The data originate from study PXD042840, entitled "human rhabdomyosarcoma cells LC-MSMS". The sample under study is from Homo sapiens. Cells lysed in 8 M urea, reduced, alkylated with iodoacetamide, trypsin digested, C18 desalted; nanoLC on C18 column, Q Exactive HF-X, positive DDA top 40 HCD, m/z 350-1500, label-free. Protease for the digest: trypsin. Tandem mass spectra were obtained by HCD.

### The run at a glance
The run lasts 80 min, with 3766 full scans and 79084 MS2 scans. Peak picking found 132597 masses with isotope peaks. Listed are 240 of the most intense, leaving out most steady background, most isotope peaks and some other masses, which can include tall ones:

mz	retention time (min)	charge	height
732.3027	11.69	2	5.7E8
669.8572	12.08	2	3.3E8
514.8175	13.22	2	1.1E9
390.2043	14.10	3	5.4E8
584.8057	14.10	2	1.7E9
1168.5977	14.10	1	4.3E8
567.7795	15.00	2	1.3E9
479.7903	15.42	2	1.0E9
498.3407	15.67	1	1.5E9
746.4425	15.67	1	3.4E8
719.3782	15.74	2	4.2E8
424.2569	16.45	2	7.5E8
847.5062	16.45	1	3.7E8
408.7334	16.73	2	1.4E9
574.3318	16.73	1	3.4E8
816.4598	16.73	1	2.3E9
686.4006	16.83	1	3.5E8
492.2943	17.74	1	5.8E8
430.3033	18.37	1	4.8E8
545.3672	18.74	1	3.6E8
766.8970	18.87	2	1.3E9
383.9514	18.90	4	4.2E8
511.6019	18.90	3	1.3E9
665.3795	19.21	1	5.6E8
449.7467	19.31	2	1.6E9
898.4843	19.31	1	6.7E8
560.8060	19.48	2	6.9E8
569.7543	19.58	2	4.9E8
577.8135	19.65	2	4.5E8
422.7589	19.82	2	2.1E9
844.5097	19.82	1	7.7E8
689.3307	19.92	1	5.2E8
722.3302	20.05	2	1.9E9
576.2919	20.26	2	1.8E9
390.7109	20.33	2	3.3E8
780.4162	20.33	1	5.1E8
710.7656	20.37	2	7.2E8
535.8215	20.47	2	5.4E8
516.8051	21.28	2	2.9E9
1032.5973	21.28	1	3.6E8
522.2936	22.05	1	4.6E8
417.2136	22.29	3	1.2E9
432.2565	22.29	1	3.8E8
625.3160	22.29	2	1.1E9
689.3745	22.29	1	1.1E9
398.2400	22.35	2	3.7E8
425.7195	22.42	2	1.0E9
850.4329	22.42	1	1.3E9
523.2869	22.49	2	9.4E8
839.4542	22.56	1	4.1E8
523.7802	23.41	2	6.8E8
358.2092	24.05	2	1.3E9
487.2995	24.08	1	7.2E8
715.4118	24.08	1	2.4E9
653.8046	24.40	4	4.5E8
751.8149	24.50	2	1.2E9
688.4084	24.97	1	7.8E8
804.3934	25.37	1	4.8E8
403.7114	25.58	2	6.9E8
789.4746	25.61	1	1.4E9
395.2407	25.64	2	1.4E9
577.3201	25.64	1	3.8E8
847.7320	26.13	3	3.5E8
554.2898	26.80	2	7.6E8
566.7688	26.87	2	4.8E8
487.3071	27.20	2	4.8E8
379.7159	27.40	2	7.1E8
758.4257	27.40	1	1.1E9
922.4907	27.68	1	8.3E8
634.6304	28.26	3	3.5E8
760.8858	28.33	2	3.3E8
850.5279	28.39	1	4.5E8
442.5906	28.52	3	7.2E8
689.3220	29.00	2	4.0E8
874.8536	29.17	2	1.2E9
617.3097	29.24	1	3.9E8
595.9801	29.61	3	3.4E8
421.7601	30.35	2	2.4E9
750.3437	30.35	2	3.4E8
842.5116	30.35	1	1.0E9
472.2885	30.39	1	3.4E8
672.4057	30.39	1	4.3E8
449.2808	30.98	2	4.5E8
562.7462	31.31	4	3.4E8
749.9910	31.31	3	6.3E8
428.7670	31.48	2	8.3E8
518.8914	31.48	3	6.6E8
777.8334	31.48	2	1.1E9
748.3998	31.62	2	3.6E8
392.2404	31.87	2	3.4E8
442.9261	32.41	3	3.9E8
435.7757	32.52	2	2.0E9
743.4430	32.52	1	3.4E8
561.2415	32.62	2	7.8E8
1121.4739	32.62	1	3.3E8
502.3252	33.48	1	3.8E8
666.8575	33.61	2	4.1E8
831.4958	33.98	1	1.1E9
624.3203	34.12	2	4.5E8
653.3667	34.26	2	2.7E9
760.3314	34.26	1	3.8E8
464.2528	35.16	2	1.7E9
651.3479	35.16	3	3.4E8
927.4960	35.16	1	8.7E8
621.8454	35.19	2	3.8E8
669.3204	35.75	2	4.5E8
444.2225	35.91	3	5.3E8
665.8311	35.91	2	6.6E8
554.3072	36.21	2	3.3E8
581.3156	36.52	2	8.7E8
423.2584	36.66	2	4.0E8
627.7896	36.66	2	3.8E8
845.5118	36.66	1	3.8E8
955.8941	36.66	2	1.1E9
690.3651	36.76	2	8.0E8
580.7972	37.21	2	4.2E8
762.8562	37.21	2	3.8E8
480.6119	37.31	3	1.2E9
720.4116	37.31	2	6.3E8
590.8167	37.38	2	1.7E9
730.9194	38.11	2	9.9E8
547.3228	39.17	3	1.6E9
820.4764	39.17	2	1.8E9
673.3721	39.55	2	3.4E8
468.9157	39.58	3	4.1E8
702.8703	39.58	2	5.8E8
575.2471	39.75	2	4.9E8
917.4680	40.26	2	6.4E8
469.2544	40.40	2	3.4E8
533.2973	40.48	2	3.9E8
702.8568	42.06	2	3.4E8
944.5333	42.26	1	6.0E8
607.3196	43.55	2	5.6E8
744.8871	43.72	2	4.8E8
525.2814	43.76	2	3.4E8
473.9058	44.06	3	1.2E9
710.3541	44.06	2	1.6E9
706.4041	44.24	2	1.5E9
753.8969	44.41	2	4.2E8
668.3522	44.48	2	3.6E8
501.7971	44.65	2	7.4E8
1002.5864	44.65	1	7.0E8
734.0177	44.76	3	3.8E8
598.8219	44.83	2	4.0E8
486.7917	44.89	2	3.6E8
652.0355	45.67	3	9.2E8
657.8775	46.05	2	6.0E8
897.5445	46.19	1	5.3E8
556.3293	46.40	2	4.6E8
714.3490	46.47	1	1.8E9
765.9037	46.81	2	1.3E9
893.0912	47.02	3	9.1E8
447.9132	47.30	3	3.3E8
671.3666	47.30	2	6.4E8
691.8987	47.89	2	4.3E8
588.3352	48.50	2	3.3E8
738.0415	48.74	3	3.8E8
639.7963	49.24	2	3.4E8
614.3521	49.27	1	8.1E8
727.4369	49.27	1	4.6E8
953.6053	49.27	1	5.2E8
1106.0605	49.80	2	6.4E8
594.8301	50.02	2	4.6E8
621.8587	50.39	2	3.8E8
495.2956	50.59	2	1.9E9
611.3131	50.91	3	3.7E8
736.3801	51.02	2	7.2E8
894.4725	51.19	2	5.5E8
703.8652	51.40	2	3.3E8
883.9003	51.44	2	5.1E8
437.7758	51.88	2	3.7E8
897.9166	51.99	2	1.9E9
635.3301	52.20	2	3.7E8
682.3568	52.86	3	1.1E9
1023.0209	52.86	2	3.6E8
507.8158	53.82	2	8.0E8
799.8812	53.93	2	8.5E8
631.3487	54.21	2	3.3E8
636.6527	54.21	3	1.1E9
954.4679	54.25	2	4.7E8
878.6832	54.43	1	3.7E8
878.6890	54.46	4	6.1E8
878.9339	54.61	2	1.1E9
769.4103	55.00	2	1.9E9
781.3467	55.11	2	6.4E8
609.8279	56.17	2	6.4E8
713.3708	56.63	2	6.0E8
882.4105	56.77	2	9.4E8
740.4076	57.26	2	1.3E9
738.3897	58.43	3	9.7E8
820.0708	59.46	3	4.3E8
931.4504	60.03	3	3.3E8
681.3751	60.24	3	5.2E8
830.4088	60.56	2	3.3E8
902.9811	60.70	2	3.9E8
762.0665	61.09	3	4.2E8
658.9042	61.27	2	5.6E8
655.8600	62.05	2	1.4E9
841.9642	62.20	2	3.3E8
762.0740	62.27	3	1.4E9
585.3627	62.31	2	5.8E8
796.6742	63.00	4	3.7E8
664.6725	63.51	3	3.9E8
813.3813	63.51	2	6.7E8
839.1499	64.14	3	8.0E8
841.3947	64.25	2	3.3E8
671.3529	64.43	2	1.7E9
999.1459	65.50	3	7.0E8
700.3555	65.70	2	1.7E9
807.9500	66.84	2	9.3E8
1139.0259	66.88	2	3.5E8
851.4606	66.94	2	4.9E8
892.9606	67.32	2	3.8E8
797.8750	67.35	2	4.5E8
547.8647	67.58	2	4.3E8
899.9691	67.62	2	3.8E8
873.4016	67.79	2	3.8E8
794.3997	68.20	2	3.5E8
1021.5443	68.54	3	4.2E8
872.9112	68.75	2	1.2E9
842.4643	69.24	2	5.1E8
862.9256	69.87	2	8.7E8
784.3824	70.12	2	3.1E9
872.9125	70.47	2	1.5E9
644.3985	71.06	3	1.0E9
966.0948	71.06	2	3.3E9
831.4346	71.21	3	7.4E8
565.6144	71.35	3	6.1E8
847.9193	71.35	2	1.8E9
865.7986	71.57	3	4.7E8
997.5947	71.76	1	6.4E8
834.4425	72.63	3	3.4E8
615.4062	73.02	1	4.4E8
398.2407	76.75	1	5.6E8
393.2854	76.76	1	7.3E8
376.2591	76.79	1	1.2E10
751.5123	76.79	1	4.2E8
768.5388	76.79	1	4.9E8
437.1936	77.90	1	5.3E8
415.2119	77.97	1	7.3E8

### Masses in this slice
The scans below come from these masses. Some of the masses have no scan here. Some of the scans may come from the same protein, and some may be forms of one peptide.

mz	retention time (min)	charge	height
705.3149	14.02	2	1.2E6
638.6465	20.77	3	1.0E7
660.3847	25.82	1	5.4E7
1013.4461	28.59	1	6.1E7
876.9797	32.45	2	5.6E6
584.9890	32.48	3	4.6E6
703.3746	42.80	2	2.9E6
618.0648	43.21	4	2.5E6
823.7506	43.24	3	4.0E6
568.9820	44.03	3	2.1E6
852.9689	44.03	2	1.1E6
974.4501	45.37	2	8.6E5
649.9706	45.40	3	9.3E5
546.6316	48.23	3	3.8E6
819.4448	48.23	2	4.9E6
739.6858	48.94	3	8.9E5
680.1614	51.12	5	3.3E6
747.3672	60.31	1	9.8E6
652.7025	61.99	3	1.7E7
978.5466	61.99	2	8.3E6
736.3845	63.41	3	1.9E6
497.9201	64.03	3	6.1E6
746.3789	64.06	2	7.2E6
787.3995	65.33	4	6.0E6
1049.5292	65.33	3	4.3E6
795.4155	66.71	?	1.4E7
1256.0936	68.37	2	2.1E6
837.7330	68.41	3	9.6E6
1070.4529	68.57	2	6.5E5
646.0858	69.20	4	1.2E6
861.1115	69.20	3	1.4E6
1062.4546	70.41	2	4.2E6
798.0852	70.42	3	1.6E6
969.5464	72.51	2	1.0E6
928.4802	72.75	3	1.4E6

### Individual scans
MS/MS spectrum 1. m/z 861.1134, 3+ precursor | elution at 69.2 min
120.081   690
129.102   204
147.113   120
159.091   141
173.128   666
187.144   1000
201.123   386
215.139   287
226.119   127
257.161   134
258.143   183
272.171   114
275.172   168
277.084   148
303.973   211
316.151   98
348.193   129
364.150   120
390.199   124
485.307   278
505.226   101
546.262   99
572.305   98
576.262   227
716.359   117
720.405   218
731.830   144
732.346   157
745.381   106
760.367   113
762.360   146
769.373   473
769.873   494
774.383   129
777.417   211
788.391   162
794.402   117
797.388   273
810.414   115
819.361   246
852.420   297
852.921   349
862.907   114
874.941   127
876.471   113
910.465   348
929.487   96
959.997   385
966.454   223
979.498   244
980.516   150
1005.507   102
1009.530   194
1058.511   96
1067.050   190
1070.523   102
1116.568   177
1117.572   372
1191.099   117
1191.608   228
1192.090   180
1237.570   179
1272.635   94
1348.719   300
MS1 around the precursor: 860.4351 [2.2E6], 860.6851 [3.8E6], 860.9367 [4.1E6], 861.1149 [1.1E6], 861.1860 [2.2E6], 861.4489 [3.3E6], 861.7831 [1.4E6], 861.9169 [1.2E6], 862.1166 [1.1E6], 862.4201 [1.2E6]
Annotated peaks:
y2 +PR 272.17
y6 720.41
y8 +C[+57.0215]V 979.50
y9 +H 1116.57
y13++ 810.41
y14++ +E 874.94
y15++ +A 910.47
y16++ +V 960.00
y17++ +V 1009.53
y18++ +D 1067.05
y19++ +T 1117.57
y19+++ 745.38
y20++ +F 1191.10
y20+++ 794.40
b2 +SL 201.12
b3 +F 348.19
y18-NH3++ 1058.51
b5-H2O 546.26
b17-NH3++ 966.45
a2 173.13
int TDV 316.15
int FTD 364.15
imm. F 120.08
y20++ isotope 1191.61
Sequences that fit:
- SLFTDVVAEKDLFHC[+57.0215]VSFTLPR, probability 99%
From: Alpha-2-macroglobulin (A2M, Q7SIH1, Bos taurus), a common contaminant
Looks chimeric with: TIFTGHTAVVEDVSWHLLHESLFGSVADDQK (4+, m/z 860.44): y1 147.11, b2 215.14, y2 275.17, y3 390.20, y4 505.23, y5 576.26, y7 762.36

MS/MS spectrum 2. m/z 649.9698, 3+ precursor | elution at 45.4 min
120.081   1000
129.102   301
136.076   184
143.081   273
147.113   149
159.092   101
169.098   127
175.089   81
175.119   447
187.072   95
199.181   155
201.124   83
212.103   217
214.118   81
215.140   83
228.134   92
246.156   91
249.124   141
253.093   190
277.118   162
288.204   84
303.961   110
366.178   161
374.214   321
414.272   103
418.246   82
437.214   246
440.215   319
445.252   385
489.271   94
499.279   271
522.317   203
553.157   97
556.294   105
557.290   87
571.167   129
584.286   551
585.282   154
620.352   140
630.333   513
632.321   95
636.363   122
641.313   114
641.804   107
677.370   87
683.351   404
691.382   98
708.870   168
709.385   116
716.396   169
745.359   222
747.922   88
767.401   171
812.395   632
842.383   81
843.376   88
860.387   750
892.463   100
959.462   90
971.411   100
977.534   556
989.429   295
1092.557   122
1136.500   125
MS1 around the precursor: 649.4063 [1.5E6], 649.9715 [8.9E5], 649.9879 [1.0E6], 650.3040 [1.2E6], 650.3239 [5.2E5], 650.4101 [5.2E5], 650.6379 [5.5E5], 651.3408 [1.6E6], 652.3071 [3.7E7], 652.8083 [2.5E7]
Annotated peaks:
y1 +R 175.12
y2 +A 246.16
y4 +GA 374.21
y5 +A 445.25
y7 +GQ 630.33
y8 +D 745.36
y9 +N[+0.9840] 860.39
y10 +E 989.43
y11 +F 1136.50
b2 +HD 253.09
b3 +I 366.18
b4 +A 437.21
b5 +F 584.29
b6 +V 683.35
b7 +E 812.40
b8 +F 959.46
y9-H2O 842.38
y10-H2O 971.41
int AA 143.08
int EF-CO 249.12
int EF 277.12
imm. F 120.08
Sequences that fit:
- HDIAFVEFEN[+0.9840]DGQAGAAR, probability 99%
From: U2 small nuclear ribonucleoprotein B'' (SNRPB2, P08579)

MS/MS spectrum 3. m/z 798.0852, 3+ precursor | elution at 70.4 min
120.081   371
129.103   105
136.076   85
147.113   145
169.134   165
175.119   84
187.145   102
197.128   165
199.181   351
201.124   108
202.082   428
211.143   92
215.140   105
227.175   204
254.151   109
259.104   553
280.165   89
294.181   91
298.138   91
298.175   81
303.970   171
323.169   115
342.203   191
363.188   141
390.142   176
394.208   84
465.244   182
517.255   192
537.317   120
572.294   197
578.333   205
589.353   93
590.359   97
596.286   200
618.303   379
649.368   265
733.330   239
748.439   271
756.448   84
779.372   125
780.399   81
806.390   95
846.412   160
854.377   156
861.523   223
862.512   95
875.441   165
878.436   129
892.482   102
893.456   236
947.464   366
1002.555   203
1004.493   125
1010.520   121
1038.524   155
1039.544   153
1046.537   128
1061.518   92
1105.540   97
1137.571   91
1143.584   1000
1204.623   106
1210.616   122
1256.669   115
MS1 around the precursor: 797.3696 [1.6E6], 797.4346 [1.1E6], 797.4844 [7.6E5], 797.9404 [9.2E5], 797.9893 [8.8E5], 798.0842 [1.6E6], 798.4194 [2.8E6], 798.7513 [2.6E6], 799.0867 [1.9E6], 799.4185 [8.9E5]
Annotated peaks:
y1 +K 147.11
y2 +F 294.18
y5 +GMN 596.29
y8 +PTV 893.46
y9 +Q[-17.0265] 1004.49
y10 +T 1105.54
y14++ 780.40
b2 +LL 227.18
b3 +D 342.20
y1-H2O 129.10
y7-NH3 779.37
y8-H2O 875.44
a2 199.18
int PTV-H2O 280.17
int PTV 298.18
imm. F 120.08
Sequences that fit:
- LLDFGSLSNLQVTQ[-17.0265]PTVGMNFK, probability 65%
- something unlisted, probability 35%
From: Small ribosomal subunit protein eS17 (RPS17, P08708), if the peptide is right

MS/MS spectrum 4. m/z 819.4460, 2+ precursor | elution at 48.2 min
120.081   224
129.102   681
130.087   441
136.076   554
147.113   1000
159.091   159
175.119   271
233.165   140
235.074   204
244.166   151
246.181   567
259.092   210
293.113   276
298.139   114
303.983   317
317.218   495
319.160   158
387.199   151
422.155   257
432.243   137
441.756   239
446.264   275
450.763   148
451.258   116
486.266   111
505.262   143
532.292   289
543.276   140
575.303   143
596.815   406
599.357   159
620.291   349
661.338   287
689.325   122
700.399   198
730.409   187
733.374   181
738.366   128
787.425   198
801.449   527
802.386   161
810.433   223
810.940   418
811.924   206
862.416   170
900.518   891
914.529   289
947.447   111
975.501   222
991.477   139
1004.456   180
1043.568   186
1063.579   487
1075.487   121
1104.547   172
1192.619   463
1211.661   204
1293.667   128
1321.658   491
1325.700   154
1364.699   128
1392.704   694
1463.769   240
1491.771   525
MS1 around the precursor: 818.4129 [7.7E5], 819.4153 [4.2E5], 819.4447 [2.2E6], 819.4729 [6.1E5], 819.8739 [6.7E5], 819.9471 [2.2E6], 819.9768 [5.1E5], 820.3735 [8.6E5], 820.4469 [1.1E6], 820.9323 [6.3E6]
Annotated peaks:
y1 +K 147.11
y2 +V 246.18
y3 +A 317.22
y4 +E 446.26
y5 +E 575.30
y6 +Y 738.37
b3 +RTE 387.20
b4 +V 486.27
b5 +L 599.36
b6 +T 700.40
b7 +S 787.43
b8 +L 900.52
b8++ 450.76
b9 +Y 1063.58
b9++ 532.29
b10 +E 1192.62
b10++ 596.82
b11 +E 1321.66
b11++ 661.34
b12 +A 1392.70
b13 +V 1491.77
y1-H2O 129.10
y1-NH3 130.09
y13-H2O 1463.77
b8-H2O++ 441.76
a11 1293.67
a12 1364.70
precursor-H2O++ 810.43
int EE 259.09
int YE 293.11
int YEE 422.16
imm. Y 136.08
precursor-H2O++ isotope 810.94
Sequences that fit:
- RTEVLTSLYEEAVK, probability 99%
From: Alpha-2-macroglobulin (A2M, Q7SIH1, Bos taurus), a common contaminant

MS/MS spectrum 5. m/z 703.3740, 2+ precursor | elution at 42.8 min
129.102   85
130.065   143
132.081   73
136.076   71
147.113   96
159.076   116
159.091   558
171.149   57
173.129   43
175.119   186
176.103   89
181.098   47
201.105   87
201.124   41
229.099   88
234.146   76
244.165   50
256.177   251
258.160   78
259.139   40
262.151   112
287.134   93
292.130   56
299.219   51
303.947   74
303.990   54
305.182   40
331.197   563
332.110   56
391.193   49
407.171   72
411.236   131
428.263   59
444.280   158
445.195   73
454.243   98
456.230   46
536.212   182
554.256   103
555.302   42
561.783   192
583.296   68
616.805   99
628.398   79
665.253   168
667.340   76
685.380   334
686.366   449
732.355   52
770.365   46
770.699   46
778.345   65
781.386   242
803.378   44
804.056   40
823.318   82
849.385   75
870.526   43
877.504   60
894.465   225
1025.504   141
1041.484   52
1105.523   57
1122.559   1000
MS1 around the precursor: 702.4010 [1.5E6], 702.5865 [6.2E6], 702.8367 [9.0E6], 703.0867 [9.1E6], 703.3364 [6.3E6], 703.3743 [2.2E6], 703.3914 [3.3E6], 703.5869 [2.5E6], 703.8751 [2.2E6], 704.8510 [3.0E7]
Annotated peaks:
y1 +K 147.11
y2 +S 234.15
y3 +P 331.20
y4 +I 444.28
y6 +AI 628.40
y8 +EI 870.53
b2 +RV 256.18
b3 +C[+47.9847] 407.17
b4 +E 536.21
b5 +E 665.25
b6 +I 778.35
b7 +A 849.39
y1-H2O 129.10
y11-NH3++ 616.81
Sequences that fit:
- RVC[+47.9847]EEIAIIPSK, probability 90%
From: Small ribosomal subunit protein eS17 (RPS17, P08708)

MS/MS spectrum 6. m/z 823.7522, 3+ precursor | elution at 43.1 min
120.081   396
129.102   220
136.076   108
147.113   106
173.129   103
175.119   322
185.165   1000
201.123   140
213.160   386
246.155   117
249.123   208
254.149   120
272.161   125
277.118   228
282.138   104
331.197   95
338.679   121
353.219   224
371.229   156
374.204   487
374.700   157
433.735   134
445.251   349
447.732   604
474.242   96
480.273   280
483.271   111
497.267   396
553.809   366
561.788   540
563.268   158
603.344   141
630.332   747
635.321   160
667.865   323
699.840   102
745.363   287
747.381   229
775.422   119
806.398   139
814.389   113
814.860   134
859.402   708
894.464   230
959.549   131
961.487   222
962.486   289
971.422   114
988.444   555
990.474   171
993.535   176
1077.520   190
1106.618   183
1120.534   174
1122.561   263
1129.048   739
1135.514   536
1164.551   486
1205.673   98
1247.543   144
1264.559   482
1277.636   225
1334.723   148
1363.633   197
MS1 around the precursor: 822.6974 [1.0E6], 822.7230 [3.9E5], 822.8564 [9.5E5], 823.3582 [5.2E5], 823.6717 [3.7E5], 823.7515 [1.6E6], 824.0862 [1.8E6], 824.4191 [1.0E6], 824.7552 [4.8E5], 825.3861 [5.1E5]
Compared with scan 2, the neutral mass is about 521.35 Da heavier. Recurring here: scan 2's y1, y2, y5, y7 and y8.
Annotated peaks:
y1 +R 175.12
y2 +A 246.16
y5 +AGA 445.25
y7 +GQ 630.33
y8 +D 745.36
y9 +N 859.40
y10 +E 988.44
y11 +F 1135.51
y12 +E 1264.56
y13 +V 1363.63
y21++ 1129.05
b2 +LV 213.16
b7 775.42
b9 +IA 959.55
b9++ 480.27
b10 +F 1106.62
b10++ 553.81
b11 +V 1205.67
b11++ 603.34
b12 +E 1334.72
b12++ 667.87
y10-NH3 971.42
y12-NH3 1247.54
y21-NH3++ 1120.53
a2 185.17
int EF-CO 249.12
int VPG 254.15
int EF 277.12
int PGRHD 563.27
imm. F 120.08
Sequences that fit:
- LVPGRHDIAFVEFENDGQAGAAR, probability 99%
From: U2 small nuclear ribonucleoprotein B'' (SNRPB2, P08579)

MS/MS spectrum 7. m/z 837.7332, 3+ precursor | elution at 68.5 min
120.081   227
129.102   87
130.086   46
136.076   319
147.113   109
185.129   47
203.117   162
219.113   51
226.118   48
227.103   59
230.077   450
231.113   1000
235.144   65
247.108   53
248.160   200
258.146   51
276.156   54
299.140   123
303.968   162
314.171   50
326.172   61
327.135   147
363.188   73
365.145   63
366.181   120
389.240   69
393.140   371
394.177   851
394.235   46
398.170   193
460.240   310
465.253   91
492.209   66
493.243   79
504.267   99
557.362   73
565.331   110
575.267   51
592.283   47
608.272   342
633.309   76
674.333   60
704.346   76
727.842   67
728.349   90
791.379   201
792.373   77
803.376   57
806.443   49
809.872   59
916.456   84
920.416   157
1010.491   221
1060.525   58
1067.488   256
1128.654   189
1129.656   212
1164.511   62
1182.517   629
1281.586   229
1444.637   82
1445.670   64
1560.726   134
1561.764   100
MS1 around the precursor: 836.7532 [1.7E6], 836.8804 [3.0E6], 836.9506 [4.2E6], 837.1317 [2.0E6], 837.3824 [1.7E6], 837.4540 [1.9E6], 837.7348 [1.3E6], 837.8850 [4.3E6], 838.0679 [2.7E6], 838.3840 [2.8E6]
Annotated peaks:
y1 +K 147.11
y2 +T 248.16
y3 +D 363.19
y4 +P 460.24
y5 +D 575.27
y6 +V 674.33
y7 +E 803.38
y8 +I 916.46
y18++ 1010.49
b2 +DN 230.08
b3 +Y 393.14
b4 +V 492.21
y1-H2O 129.10
y1-NH3 130.09
a3 365.15
int VSA 258.15
int VPE 326.17
imm. Y 136.08
Sequences that fit:
- DNYVPEVSALDQEIIEVDPDTK + a sodium ion in place of a proton (+21.982 Da) (site open), probability 90%
From: Small ribosomal subunit protein eS17 (RPS17, P08708)

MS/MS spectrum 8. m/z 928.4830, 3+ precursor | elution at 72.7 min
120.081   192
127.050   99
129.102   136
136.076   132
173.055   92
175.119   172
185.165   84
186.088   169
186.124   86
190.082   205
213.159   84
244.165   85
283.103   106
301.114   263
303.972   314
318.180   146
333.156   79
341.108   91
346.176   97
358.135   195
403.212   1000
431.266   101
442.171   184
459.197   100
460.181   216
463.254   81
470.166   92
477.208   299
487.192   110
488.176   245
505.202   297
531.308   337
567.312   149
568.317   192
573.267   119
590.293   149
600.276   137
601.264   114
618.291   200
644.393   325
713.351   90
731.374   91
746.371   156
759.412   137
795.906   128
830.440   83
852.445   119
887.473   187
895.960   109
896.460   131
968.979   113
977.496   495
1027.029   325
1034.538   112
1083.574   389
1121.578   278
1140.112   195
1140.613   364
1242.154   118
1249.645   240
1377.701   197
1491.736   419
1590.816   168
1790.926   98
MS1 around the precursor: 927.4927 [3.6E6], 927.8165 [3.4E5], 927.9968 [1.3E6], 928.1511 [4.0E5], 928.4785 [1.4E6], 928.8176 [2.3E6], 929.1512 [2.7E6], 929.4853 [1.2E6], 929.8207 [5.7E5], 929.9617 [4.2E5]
Annotated peaks:
y1 +R 175.12
y3 +PM 403.21
y4 +K 531.31
y5 +I 644.39
y6 +D 759.41
y7 +Q 887.47
y8 +F 1034.54
y9 +S 1121.58
y10 +Q 1249.65
y11 +Q 1377.70
y12 +N 1491.74
y12++ 746.37
y13 +V 1590.82
y13++ 795.91
y14++ +L 852.45
y15 +S 1790.93
y15++ 895.96
y16++ +Y 977.50
y17++ +V 1027.03
y18++ +L 1083.57
y19++ +I 1140.11
y21++ +GF 1242.15
b2 +N[+0.9840]G 173.06
b3 +Q 301.11
b4 +G 358.14
b5 +F 505.20
b6 +I 618.29
b7 +L 731.37
b8 +V 830.44
y16-NH3++ 968.98
b3-H2O 283.10
b4-NH3 341.11
b5-H2O 487.19
b5-NH3 488.18
b6-H2O 600.28
b6-NH3 601.26
b7-H2O 713.35
a5 477.21
a6 590.29
int LV-CO 185.17
int GQ 186.09
int LV 213.16
int GFI 318.18
int QGF 333.16
int GFIL 431.27
int LVYS 463.25
imm. F 120.08
imm. Y 136.08
y15++ isotope 896.46
y19++ isotope 1140.61
Sequences that fit:
- N[+0.9840]GQGFILVYSLVNQQSFQDIKPMR, probability 99%
From: Ras-related protein Rap-2b (RAP2B, P61225) (or a close relative)

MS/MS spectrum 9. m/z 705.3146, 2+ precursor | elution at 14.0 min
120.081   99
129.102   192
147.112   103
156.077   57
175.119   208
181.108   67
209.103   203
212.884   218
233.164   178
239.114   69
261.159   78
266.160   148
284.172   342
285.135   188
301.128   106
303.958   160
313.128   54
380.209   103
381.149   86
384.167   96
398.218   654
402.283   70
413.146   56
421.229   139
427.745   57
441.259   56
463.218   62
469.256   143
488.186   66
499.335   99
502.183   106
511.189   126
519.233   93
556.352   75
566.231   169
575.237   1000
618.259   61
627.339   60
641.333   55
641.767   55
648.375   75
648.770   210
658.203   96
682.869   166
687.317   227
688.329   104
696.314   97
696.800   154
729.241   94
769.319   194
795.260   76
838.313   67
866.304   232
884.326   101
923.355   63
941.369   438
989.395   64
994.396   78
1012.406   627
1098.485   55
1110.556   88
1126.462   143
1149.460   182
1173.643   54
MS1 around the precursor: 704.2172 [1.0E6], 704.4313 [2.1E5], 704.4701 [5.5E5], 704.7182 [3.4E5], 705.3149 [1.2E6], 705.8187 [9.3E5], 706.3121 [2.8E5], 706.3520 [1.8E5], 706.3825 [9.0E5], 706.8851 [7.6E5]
Annotated peaks:
y1 +K 147.11
y2 +H 284.17
y3 +H 421.23
y6 +C[+57.0215]GM 769.32
y8 +GD 941.37
y9 +A 1012.41
y10 +H 1149.46
y10++ 575.24
y11++ +F 648.77
b2 +IF 261.16
b3 +H 398.22
b4 +A 469.26
b9 989.40
b10 +H 1126.46
y1-H2O 129.10
y2-H2O 266.16
y8-H2O 923.36
y9-H2O 994.40
y10-H2O++ 566.23
b3-H2O 380.21
a2 233.16
a4 441.26
precursor-H2O++ 696.31
precursor-NH3++ 696.80
int HA-CO 181.11
int HA 209.10
int FH 285.14
int HAGD 381.15
imm. F 120.08
Sequences that fit:
- IFHAGDC[+57.0215]GMHHK, probability 99%
From: Alpha-1,6-mannosyl-glycoprotein 2-beta-N-acetylglucosaminyltransferase (MGAT2, Q10469)

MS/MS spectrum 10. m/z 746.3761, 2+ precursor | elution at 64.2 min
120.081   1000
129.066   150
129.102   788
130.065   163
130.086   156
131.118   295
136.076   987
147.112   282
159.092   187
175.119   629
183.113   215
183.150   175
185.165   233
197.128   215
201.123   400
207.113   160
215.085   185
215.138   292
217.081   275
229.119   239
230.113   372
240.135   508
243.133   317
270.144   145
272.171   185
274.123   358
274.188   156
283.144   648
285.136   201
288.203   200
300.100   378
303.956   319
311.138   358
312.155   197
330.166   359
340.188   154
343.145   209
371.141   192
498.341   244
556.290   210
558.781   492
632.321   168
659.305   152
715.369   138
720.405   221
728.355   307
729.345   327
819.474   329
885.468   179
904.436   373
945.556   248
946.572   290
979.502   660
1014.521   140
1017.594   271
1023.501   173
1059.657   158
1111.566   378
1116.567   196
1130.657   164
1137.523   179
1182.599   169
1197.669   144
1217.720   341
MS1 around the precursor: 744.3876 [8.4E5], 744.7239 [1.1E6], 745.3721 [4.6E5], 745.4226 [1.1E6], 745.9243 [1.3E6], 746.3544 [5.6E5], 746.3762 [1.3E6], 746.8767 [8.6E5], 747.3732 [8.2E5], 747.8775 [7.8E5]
Compared with scan 1, this peptide measures about 1089.58 Da lighter. Recurring here: scan 1's y2, y6, y8 and y9.
Annotated peaks:
y1 +R 175.12
y2 +P 272.17
y6 720.41
y7 +V 819.47
y8 +C[+57.0215] 979.50
y9 +H 1116.57
y9++ 558.78
y10++ +F 632.32
b2 +DL 229.12
a2 201.12
imm. F 120.08
Sequences that fit:
- DLFHC[+57.0215]VSFTLPR, probability 99%
From: Alpha-2-macroglobulin (A2M, Q7SIH1, Bos taurus), a common contaminant

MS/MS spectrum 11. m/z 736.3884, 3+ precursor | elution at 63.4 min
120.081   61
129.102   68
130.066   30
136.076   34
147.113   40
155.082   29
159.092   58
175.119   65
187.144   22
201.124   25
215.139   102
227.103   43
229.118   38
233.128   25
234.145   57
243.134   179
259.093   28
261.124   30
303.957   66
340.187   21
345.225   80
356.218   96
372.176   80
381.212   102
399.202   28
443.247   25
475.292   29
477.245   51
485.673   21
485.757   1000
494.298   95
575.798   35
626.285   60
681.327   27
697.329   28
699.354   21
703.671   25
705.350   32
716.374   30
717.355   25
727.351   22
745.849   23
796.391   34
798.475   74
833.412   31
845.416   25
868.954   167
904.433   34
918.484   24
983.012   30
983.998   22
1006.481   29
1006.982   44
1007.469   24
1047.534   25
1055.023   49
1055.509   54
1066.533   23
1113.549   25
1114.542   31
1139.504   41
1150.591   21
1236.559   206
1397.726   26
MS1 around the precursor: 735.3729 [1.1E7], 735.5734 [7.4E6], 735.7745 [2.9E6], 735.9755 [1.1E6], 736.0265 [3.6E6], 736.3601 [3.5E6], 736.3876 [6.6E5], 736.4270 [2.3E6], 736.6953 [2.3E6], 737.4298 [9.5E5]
Annotated peaks:
y1 +K 147.11
y12 1397.73
y15++ +PEL 868.95
y16++ +V 918.48
y17++ +E 983.01
y18++ +E 1047.53
b2 +IE 243.13
b3 +E 372.18
y1-H2O 129.10
a2 215.14
imm. Y 136.08
Sequences that fit:
- IEEVPELPLVVEDKVEGYK plus a sodium ion in place of a proton (+21.982 Da), site not determined, probability 40%
- something unlisted, probability 60%
From: Large ribosomal subunit protein uL4 (RPL4, P36578), if the peptide is right

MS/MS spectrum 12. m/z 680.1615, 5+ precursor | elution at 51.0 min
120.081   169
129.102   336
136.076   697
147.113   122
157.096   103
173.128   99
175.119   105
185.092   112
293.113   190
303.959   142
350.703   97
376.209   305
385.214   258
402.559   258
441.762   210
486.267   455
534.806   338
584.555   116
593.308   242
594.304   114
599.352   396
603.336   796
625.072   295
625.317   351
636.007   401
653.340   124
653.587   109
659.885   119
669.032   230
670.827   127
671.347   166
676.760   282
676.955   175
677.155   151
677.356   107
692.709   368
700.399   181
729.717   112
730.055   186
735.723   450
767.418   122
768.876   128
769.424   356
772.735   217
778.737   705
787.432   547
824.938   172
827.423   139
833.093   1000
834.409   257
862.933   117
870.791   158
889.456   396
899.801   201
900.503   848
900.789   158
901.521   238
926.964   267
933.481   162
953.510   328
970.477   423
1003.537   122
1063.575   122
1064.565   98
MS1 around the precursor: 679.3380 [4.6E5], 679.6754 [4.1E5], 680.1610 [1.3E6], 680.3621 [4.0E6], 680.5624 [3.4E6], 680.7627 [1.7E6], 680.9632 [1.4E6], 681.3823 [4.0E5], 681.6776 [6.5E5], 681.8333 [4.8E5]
Compared with scan 4, the neutral mass is about 1758.89 Da heavier. The peaks in common include scan 4's b4, b5, b6, b7 and b9.
Annotated peaks:
y1 +R 175.12
y8++ 534.81
y9++ +H 603.34
y9+++ 402.56
y10++ +I 659.89
y12++ +NT 767.42
y13++ +D 824.94
y14++ +E 889.46
y14+++ 593.31
y15++ +K 953.51
y15+++ 636.01
y16+++ +V 669.03
y17+++ +A 692.71
y18+++ +E 735.72
y19+++ +E 778.74
y20+++ +Y 833.09
y21+++ +L 870.79
y22+++ +S 899.80
y23+++ +T 933.48
b4 486.27
b5 +L 599.35
b6 +T 700.40
b6++ 350.70
b7 +S 787.43
b9 +LY 1063.58
b7-H2O 769.42
b7-H2O++ 385.21
precursor-NH3^5 676.76
int YE 293.11
imm. Y 136.08
precursor-NH3^5 isotope 676.96
precursor-NH3^5 2nd isotope 677.16
precursor-NH3^5 3rd isotope 677.36
Sequences that fit:
- RTEVLTSLYEEAVKEDNTIHWTRPQKPR, probability 99%
From: Alpha-2-macroglobulin (A2M, Q7SIH1, Bos taurus), a common contaminant

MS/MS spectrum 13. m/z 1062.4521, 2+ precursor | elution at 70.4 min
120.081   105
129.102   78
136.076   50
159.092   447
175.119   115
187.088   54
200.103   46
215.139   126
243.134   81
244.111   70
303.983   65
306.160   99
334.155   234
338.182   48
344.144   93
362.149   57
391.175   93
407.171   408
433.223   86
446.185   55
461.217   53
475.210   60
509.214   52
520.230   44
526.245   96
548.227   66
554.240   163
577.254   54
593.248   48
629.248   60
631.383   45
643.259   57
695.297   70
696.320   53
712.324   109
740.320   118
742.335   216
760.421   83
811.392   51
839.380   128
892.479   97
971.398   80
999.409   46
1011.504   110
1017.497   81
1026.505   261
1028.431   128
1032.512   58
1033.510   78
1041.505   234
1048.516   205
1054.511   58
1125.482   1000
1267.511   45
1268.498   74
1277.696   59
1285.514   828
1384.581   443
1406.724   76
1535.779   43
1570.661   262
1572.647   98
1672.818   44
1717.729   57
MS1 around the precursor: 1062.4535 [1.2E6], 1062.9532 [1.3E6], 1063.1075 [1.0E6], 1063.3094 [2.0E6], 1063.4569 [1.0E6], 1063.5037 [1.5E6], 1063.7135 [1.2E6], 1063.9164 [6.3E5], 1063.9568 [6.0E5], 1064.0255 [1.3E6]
Annotated peaks:
y1 +R 175.12
y2 +Y 338.18
y4 +C[+57.0215]M 629.25
y5 +I 742.34
y9 1028.43
y10 +P 1125.48
y11 +C[+57.0215] 1285.51
y11++ 643.26
y12 +V 1384.58
y13 +W 1570.66
y14 +F 1717.73
b3 +YGW 407.17
b4 +F 554.24
b5 +W 740.32
b6 +V 839.38
a4 526.25
a5 712.32
a6 811.39
int WF-CO 306.16
int WF 334.16
int GWF 391.18
int FWV 433.22
int WVC[+57.0215] 446.19
int GWFW 577.25
imm. F 120.08
imm. Y 136.08
imm. W 159.09
Sequences that fit:
- YGWFWVC[+57.0215]PGGGDIC[+57.0215]MYR, probability 99%
From: Zinc finger CCCH domain-containing protein 15 (ZC3H15, Q8WU90)

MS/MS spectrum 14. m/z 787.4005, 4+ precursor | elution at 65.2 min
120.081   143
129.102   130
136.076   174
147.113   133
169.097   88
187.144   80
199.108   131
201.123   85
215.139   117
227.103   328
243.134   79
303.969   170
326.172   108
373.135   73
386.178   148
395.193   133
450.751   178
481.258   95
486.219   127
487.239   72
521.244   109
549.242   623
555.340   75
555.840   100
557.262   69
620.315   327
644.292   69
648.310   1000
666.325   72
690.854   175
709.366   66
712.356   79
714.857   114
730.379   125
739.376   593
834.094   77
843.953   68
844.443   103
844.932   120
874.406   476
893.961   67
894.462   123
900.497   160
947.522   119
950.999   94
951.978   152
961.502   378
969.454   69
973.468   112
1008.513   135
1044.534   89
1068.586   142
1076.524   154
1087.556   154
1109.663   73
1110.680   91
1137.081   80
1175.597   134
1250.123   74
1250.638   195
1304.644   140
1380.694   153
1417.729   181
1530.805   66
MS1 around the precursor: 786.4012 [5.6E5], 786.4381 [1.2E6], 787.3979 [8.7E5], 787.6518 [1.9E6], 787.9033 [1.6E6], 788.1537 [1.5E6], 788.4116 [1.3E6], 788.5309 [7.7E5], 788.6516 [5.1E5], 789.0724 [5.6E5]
Annotated peaks:
y1 +K 147.11
y8 961.50
y8++ 481.26
y9 +D 1076.52
y10 +V 1175.60
y11 +E 1304.64
y12 +I 1417.73
y12++ 709.37
y13 +I 1530.81
y15++ +QE 894.46
y16++ +D 951.98
y17++ +L 1008.51
y19++ +SA 1087.56
y20++ +V 1137.08
y22++ +PE 1250.12
b3 +RDN 386.18
b4 +Y 549.24
b5 +V 648.31
b7 +PE 874.41
b8 +V 973.47
b8++ 487.24
y1-H2O 129.10
b10-H2O++ 557.26
a4 521.24
a5 620.32
int PE-CO 199.11
int EI-CO 215.14
int PE 227.10
int EI 243.13
int VPE 326.17
int DQE 373.14
int LDQE 486.22
imm. Y 136.08
Sequences that fit:
- RDNYVPEVSALDQEIIEVDPDTKEMLK, probability 99%
From: Small ribosomal subunit protein eS17 (RPS17, P08708)

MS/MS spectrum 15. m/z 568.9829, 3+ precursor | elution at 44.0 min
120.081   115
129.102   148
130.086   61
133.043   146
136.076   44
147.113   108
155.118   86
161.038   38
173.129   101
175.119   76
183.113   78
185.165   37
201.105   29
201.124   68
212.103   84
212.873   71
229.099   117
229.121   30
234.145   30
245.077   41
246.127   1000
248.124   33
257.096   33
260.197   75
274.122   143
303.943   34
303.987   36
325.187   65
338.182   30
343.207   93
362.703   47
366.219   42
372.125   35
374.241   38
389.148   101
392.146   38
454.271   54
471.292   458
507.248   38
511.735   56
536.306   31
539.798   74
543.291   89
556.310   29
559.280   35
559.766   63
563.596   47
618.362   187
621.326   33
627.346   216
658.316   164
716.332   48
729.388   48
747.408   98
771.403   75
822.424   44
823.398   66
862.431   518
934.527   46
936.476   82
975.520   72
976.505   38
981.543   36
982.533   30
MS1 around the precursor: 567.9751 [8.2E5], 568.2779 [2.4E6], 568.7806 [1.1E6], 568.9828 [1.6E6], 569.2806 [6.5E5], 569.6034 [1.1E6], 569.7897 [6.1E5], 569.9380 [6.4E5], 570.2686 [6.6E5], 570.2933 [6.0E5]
Annotated peaks:
y1 +R 175.12
y3 +PA 343.21
y5 +AE 543.29
y6 +D 658.32
y7 +L 771.40
y9 +PL 981.54
y10++ +P 539.80
b5 556.31
b6 +A 627.35
b7++ +P 362.70
b9 +PL 934.53
Sequences that fit:
- KNEALAPPLLDAEPAR, probability 99%
From: Alpha-1,6-mannosyl-glycoprotein 2-beta-N-acetylglucosaminyltransferase (MGAT2, Q10469)

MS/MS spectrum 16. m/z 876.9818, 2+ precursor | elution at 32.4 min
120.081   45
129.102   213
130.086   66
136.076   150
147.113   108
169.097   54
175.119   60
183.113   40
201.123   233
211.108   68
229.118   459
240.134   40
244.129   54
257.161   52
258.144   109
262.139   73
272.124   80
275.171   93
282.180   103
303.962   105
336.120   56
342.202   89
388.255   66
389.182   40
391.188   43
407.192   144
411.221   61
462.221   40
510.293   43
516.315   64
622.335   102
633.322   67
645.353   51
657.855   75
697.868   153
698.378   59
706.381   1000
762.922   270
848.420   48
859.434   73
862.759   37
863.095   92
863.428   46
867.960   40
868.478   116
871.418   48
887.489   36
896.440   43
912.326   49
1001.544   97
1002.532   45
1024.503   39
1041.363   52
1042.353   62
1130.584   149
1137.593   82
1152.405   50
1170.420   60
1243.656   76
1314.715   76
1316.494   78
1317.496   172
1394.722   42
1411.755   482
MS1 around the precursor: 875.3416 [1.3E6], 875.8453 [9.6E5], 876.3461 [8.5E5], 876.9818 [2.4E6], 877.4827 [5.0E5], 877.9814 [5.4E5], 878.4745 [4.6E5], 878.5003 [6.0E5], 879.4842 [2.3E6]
Annotated peaks:
y1 +K 147.11
y2 +Q 275.17
y3 +I 388.26
y4 +Q 516.32
y5 +E 645.35
y7 +NK 887.49
y8 +N 1001.54
y9 +E 1130.58
y10 +L 1243.66
y10++ 622.34
y11 +A 1314.72
y11++ 657.86
y12 +P 1411.76
y12++ 706.38
y13++ +L 762.92
b2 +EV 229.12
b3 +L 342.20
b5 +PA 510.29
y1-H2O 129.10
y1-NH3 130.09
y2-H2O 257.16
y2-NH3 258.14
y12-NH3 1394.72
y12-NH3++ 697.87
b2-H2O 211.11
a2 201.12
int PA 169.10
int LPA 282.18
int PALE 411.22
Sequences that fit:
- EVLPALENNKEQIQK, probability 99%
From: Prefoldin subunit 2 (PFDN2, Q9UHV9)

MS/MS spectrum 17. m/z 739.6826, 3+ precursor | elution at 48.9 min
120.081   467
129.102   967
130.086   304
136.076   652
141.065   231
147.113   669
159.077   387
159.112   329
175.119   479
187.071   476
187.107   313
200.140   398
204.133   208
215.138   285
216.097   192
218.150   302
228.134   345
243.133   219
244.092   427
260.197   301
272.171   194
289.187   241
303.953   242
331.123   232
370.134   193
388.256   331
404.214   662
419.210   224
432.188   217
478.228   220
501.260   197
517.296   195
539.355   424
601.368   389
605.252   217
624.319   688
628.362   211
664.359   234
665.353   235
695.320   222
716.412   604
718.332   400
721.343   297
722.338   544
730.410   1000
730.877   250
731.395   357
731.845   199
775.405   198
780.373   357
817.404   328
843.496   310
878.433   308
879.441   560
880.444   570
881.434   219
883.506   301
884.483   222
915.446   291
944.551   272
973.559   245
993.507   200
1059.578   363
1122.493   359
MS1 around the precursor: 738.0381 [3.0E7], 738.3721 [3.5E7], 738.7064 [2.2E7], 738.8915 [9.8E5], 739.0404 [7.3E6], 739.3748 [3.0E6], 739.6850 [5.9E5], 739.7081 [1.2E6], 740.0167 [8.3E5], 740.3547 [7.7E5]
Annotated peaks:
y1 +K 147.11
y2 +L 260.20
y3 +Q 388.26
y5 +NV 601.37
y6 +E 730.41
y7 +L 843.50
y8 +T 944.55
y9 +D 1059.58
y17++ 915.45
b2 +DA 187.07
b3 +G 244.09
b4 +S 331.12
y1-H2O 129.10
y1-NH3 130.09
b5-H2O 370.13
a2 159.08
a3 216.10
Sequences that fit:
- DAGSGPPATEGSMDTLENVQLK, probability 99%
From: Testis-specific Y-encoded-like protein 5 (TSPYL5, Q86VY4)

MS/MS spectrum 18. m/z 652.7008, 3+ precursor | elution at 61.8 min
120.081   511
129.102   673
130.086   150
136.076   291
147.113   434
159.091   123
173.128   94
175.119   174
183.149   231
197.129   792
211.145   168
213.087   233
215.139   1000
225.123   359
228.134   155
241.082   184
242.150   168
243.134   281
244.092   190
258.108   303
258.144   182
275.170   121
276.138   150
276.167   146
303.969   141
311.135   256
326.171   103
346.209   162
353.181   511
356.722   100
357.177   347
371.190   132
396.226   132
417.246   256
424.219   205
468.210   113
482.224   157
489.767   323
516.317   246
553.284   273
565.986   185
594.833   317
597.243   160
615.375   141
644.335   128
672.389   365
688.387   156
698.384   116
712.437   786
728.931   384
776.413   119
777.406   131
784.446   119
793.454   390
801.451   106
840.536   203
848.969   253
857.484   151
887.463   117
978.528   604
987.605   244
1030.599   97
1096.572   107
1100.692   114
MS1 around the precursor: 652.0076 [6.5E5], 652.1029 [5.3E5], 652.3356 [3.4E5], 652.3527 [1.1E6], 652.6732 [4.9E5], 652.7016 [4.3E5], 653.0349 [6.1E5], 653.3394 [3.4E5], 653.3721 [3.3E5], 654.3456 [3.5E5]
Annotated peaks:
y1 +K 147.11
y2 +Q 275.17
y3 +A 346.21
y4 +A 417.25
y5 +V 516.32
y6 +V 615.38
y7 +P 712.44
y7++ 356.72
y8 +K 840.54
y9 +F 987.61
y10 +L 1100.69
y12++ +NE 672.39
y13++ +L 728.93
y14++ +E 793.45
y15++ +Q 857.48
b2 +EL 243.13
b3 +Q 371.19
y1-H2O 129.10
y1-NH3 130.09
y2-NH3 258.14
y14-H2O++ 784.45
y15-NH3++ 848.97
b2-H2O 225.12
b3-H2O 353.18
b4-H2O 482.22
a2 215.14
int PV 197.13
int LN 228.13
int LQ 242.15
int NE 244.09
int QE 258.11
int ELN 357.18
imm. F 120.08
Sequences that fit:
- ELQELNELFKPVVAAQK, probability 99%
From: Zinc finger CCCH domain-containing protein 15 (ZC3H15, Q8WU90)

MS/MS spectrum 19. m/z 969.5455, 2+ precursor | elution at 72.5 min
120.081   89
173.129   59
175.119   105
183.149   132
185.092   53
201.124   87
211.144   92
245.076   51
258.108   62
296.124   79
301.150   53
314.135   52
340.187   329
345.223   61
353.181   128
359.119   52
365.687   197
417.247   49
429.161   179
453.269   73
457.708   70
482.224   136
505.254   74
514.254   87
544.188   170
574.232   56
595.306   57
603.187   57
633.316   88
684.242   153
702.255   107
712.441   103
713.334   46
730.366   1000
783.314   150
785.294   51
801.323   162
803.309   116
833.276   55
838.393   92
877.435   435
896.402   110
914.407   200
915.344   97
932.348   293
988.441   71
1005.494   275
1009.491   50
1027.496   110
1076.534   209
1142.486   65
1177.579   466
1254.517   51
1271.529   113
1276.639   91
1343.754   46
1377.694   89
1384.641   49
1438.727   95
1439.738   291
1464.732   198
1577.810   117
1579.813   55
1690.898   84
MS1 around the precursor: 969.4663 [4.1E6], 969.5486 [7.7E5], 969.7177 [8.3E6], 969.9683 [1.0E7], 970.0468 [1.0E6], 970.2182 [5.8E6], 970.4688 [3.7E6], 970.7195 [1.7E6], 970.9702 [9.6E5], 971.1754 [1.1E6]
Annotated peaks:
y4 417.25
y7 +PVV 712.44
y12 1343.75
b4 482.22
b5 +L 595.31
b7 +NE 838.39
b3-H2O 353.18
imm. F 120.08
Sequences that fit:
- ELQE[-18.0106]LNELFKPVVAAQK, probability 15%
- E[-18.0106]LQELNELFKPVVAAQK, probability 15%
- something unlisted, probability 70%
Too few site-determining ions to place the modification firmly.
From: Zinc finger CCCH domain-containing protein 15 (ZC3H15, Q8WU90), if the peptide is right

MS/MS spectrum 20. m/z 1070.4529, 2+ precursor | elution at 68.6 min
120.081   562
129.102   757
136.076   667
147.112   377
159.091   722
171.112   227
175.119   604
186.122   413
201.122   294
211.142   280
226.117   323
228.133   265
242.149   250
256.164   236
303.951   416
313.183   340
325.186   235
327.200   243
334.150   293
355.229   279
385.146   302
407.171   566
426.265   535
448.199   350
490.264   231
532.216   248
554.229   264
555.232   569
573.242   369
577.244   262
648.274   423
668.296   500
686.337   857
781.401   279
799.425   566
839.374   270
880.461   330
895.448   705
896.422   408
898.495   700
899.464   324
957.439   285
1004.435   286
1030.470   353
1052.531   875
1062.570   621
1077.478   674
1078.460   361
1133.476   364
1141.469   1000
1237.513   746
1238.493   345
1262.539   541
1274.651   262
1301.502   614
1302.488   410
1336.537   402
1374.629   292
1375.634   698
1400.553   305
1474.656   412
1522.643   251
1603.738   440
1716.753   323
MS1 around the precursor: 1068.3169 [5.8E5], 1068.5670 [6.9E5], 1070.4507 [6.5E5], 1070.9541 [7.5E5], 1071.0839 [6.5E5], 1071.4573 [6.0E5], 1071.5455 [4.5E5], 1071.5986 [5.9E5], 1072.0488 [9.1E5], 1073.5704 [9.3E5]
Relative to scan 13, this peptide measures about 16.00 Da heavier. Recurring here: scan 13's b3, b4, b6 and y1. Moved by the same mass: that scan's y10 to 1141.47, y11 to 1301.50, y12 to 1400.55.
Annotated peaks:
y1 +R 175.12
y10 1141.47
y11 +C[+57.0215] 1301.50
y12 +V 1400.55
b3 +YGW 407.17
b4 +F 554.23
b6 +WV 839.37
y10-CH4SO 1077.48
y13-CH4SO 1522.64
b8-H2O 1078.46
imm. F 120.08
imm. Y 136.08
imm. W 159.09
Sequences that fit:
- YGWFWVC[+57.0215]PGGGDIC[+57.0215]M[+15.9949]YR, probability 90%
From: Zinc finger CCCH domain-containing protein 15 (ZC3H15, Q8WU90)

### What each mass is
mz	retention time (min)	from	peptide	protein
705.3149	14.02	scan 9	IFHAGDC[+57.0215]GMHHK	MGAT2
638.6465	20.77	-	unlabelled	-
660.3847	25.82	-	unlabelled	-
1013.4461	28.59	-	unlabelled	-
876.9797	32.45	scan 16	EVLPALENNKEQIQK	PFDN2
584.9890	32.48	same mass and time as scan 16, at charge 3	EVLPALENNKEQIQK	PFDN2
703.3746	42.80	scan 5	RVC[+47.9847]EEIAIIPSK	RPS17
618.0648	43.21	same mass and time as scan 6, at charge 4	LVPGRHDIAFVEFENDGQAGAAR	SNRPB2
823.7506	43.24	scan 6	LVPGRHDIAFVEFENDGQAGAAR	SNRPB2
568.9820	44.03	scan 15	KNEALAPPLLDAEPAR	MGAT2
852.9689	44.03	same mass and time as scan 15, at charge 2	KNEALAPPLLDAEPAR	MGAT2
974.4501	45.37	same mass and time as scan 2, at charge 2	HDIAFVEFEN[+0.9840]DGQAGAAR	SNRPB2
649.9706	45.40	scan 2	HDIAFVEFEN[+0.9840]DGQAGAAR	SNRPB2
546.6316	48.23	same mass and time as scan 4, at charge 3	RTEVLTSLYEEAVK	A2M of Bos taurus, a contaminant
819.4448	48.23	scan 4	RTEVLTSLYEEAVK	A2M of Bos taurus, a contaminant
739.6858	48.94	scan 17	DAGSGPPATEGSMDTLENVQLK	TSPYL5
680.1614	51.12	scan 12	RTEVLTSLYEEAVKEDNTIHWTRPQKPR	A2M of Bos taurus, a contaminant
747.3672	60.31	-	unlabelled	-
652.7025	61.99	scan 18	ELQELNELFKPVVAAQK	ZC3H15
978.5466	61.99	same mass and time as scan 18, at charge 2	ELQELNELFKPVVAAQK	ZC3H15
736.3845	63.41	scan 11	IEEVPELPLVVEDKVEGYK and a sodium ion in place of a proton (+21.982 Da), position not fixed by the fragments (only a guess)	RPL4, if the peptide is right
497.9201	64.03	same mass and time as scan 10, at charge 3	DLFHC[+57.0215]VSFTLPR	A2M of Bos taurus, a contaminant
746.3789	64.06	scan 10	DLFHC[+57.0215]VSFTLPR	A2M of Bos taurus, a contaminant
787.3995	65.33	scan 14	RDNYVPEVSALDQEIIEVDPDTKEMLK	RPS17
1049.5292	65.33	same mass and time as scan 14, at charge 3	RDNYVPEVSALDQEIIEVDPDTKEMLK	RPS17
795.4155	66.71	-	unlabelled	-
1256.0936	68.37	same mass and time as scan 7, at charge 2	DNYVPEVSALDQEIIEVDPDTK, carrying a sodium ion in place of a proton (+21.982 Da) at an undetermined site	RPS17
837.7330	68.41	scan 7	DNYVPEVSALDQEIIEVDPDTK with a sodium ion in place of a proton (+21.982 Da) (unlocalised)	RPS17
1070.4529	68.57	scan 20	YGWFWVC[+57.0215]PGGGDIC[+57.0215]M[+15.9949]YR	ZC3H15
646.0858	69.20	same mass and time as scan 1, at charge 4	SLFTDVVAEKDLFHC[+57.0215]VSFTLPR	A2M of Bos taurus, a contaminant
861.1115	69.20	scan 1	SLFTDVVAEKDLFHC[+57.0215]VSFTLPR	A2M of Bos taurus, a contaminant
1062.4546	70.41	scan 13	YGWFWVC[+57.0215]PGGGDIC[+57.0215]MYR	ZC3H15
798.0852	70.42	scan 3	LLDFGSLSNLQVTQ[-17.0265]PTVGMNFK (uncertain)	RPS17, if the peptide is right
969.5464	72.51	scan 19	ELQE[-18.0106]LNELFKPVVAAQK (only a guess)	ZC3H15, if the peptide is right
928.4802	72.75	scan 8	N[+0.9840]GQGFILVYSLVNQQSFQDIKPMR	RAP2B (or a close relative)

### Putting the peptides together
- Scans 1, 4, 10 and 12: 4 peptides of Alpha-2-macroglobulin (A2M, Q7SIH1, Bos taurus), a common contaminant. These scans cover residues 72-93 and 1200-1227 of its 1510 residues.
- Scans 2 and 6: 2 peptides of U2 small nuclear ribonucleoprotein B'' (SNRPB2, P08579). These scans cover residues 182-204 of its 225 residues.
- Scans 5, 7 and 14: 3 peptides of Small ribosomal subunit protein eS17 (RPS17, P08708). These scans cover residues 33-44 and 81-107 of its 135 residues. Scan 3 may belong here too.
- Scans 9 and 15: 2 peptides of Alpha-1,6-mannosyl-glycoprotein 2-beta-N-acetylglucosaminyltransferase (MGAT2, Q10469). These scans cover residues 33-48 and 372-383 of its 447 residues.
- Scans 13, 18 and 20: 2 peptides of Zinc finger CCCH domain-containing protein 15 (ZC3H15, Q8WU90). These scans cover residues 77-93 and 192-208 of its 426 residues. Scan 19 may belong here too.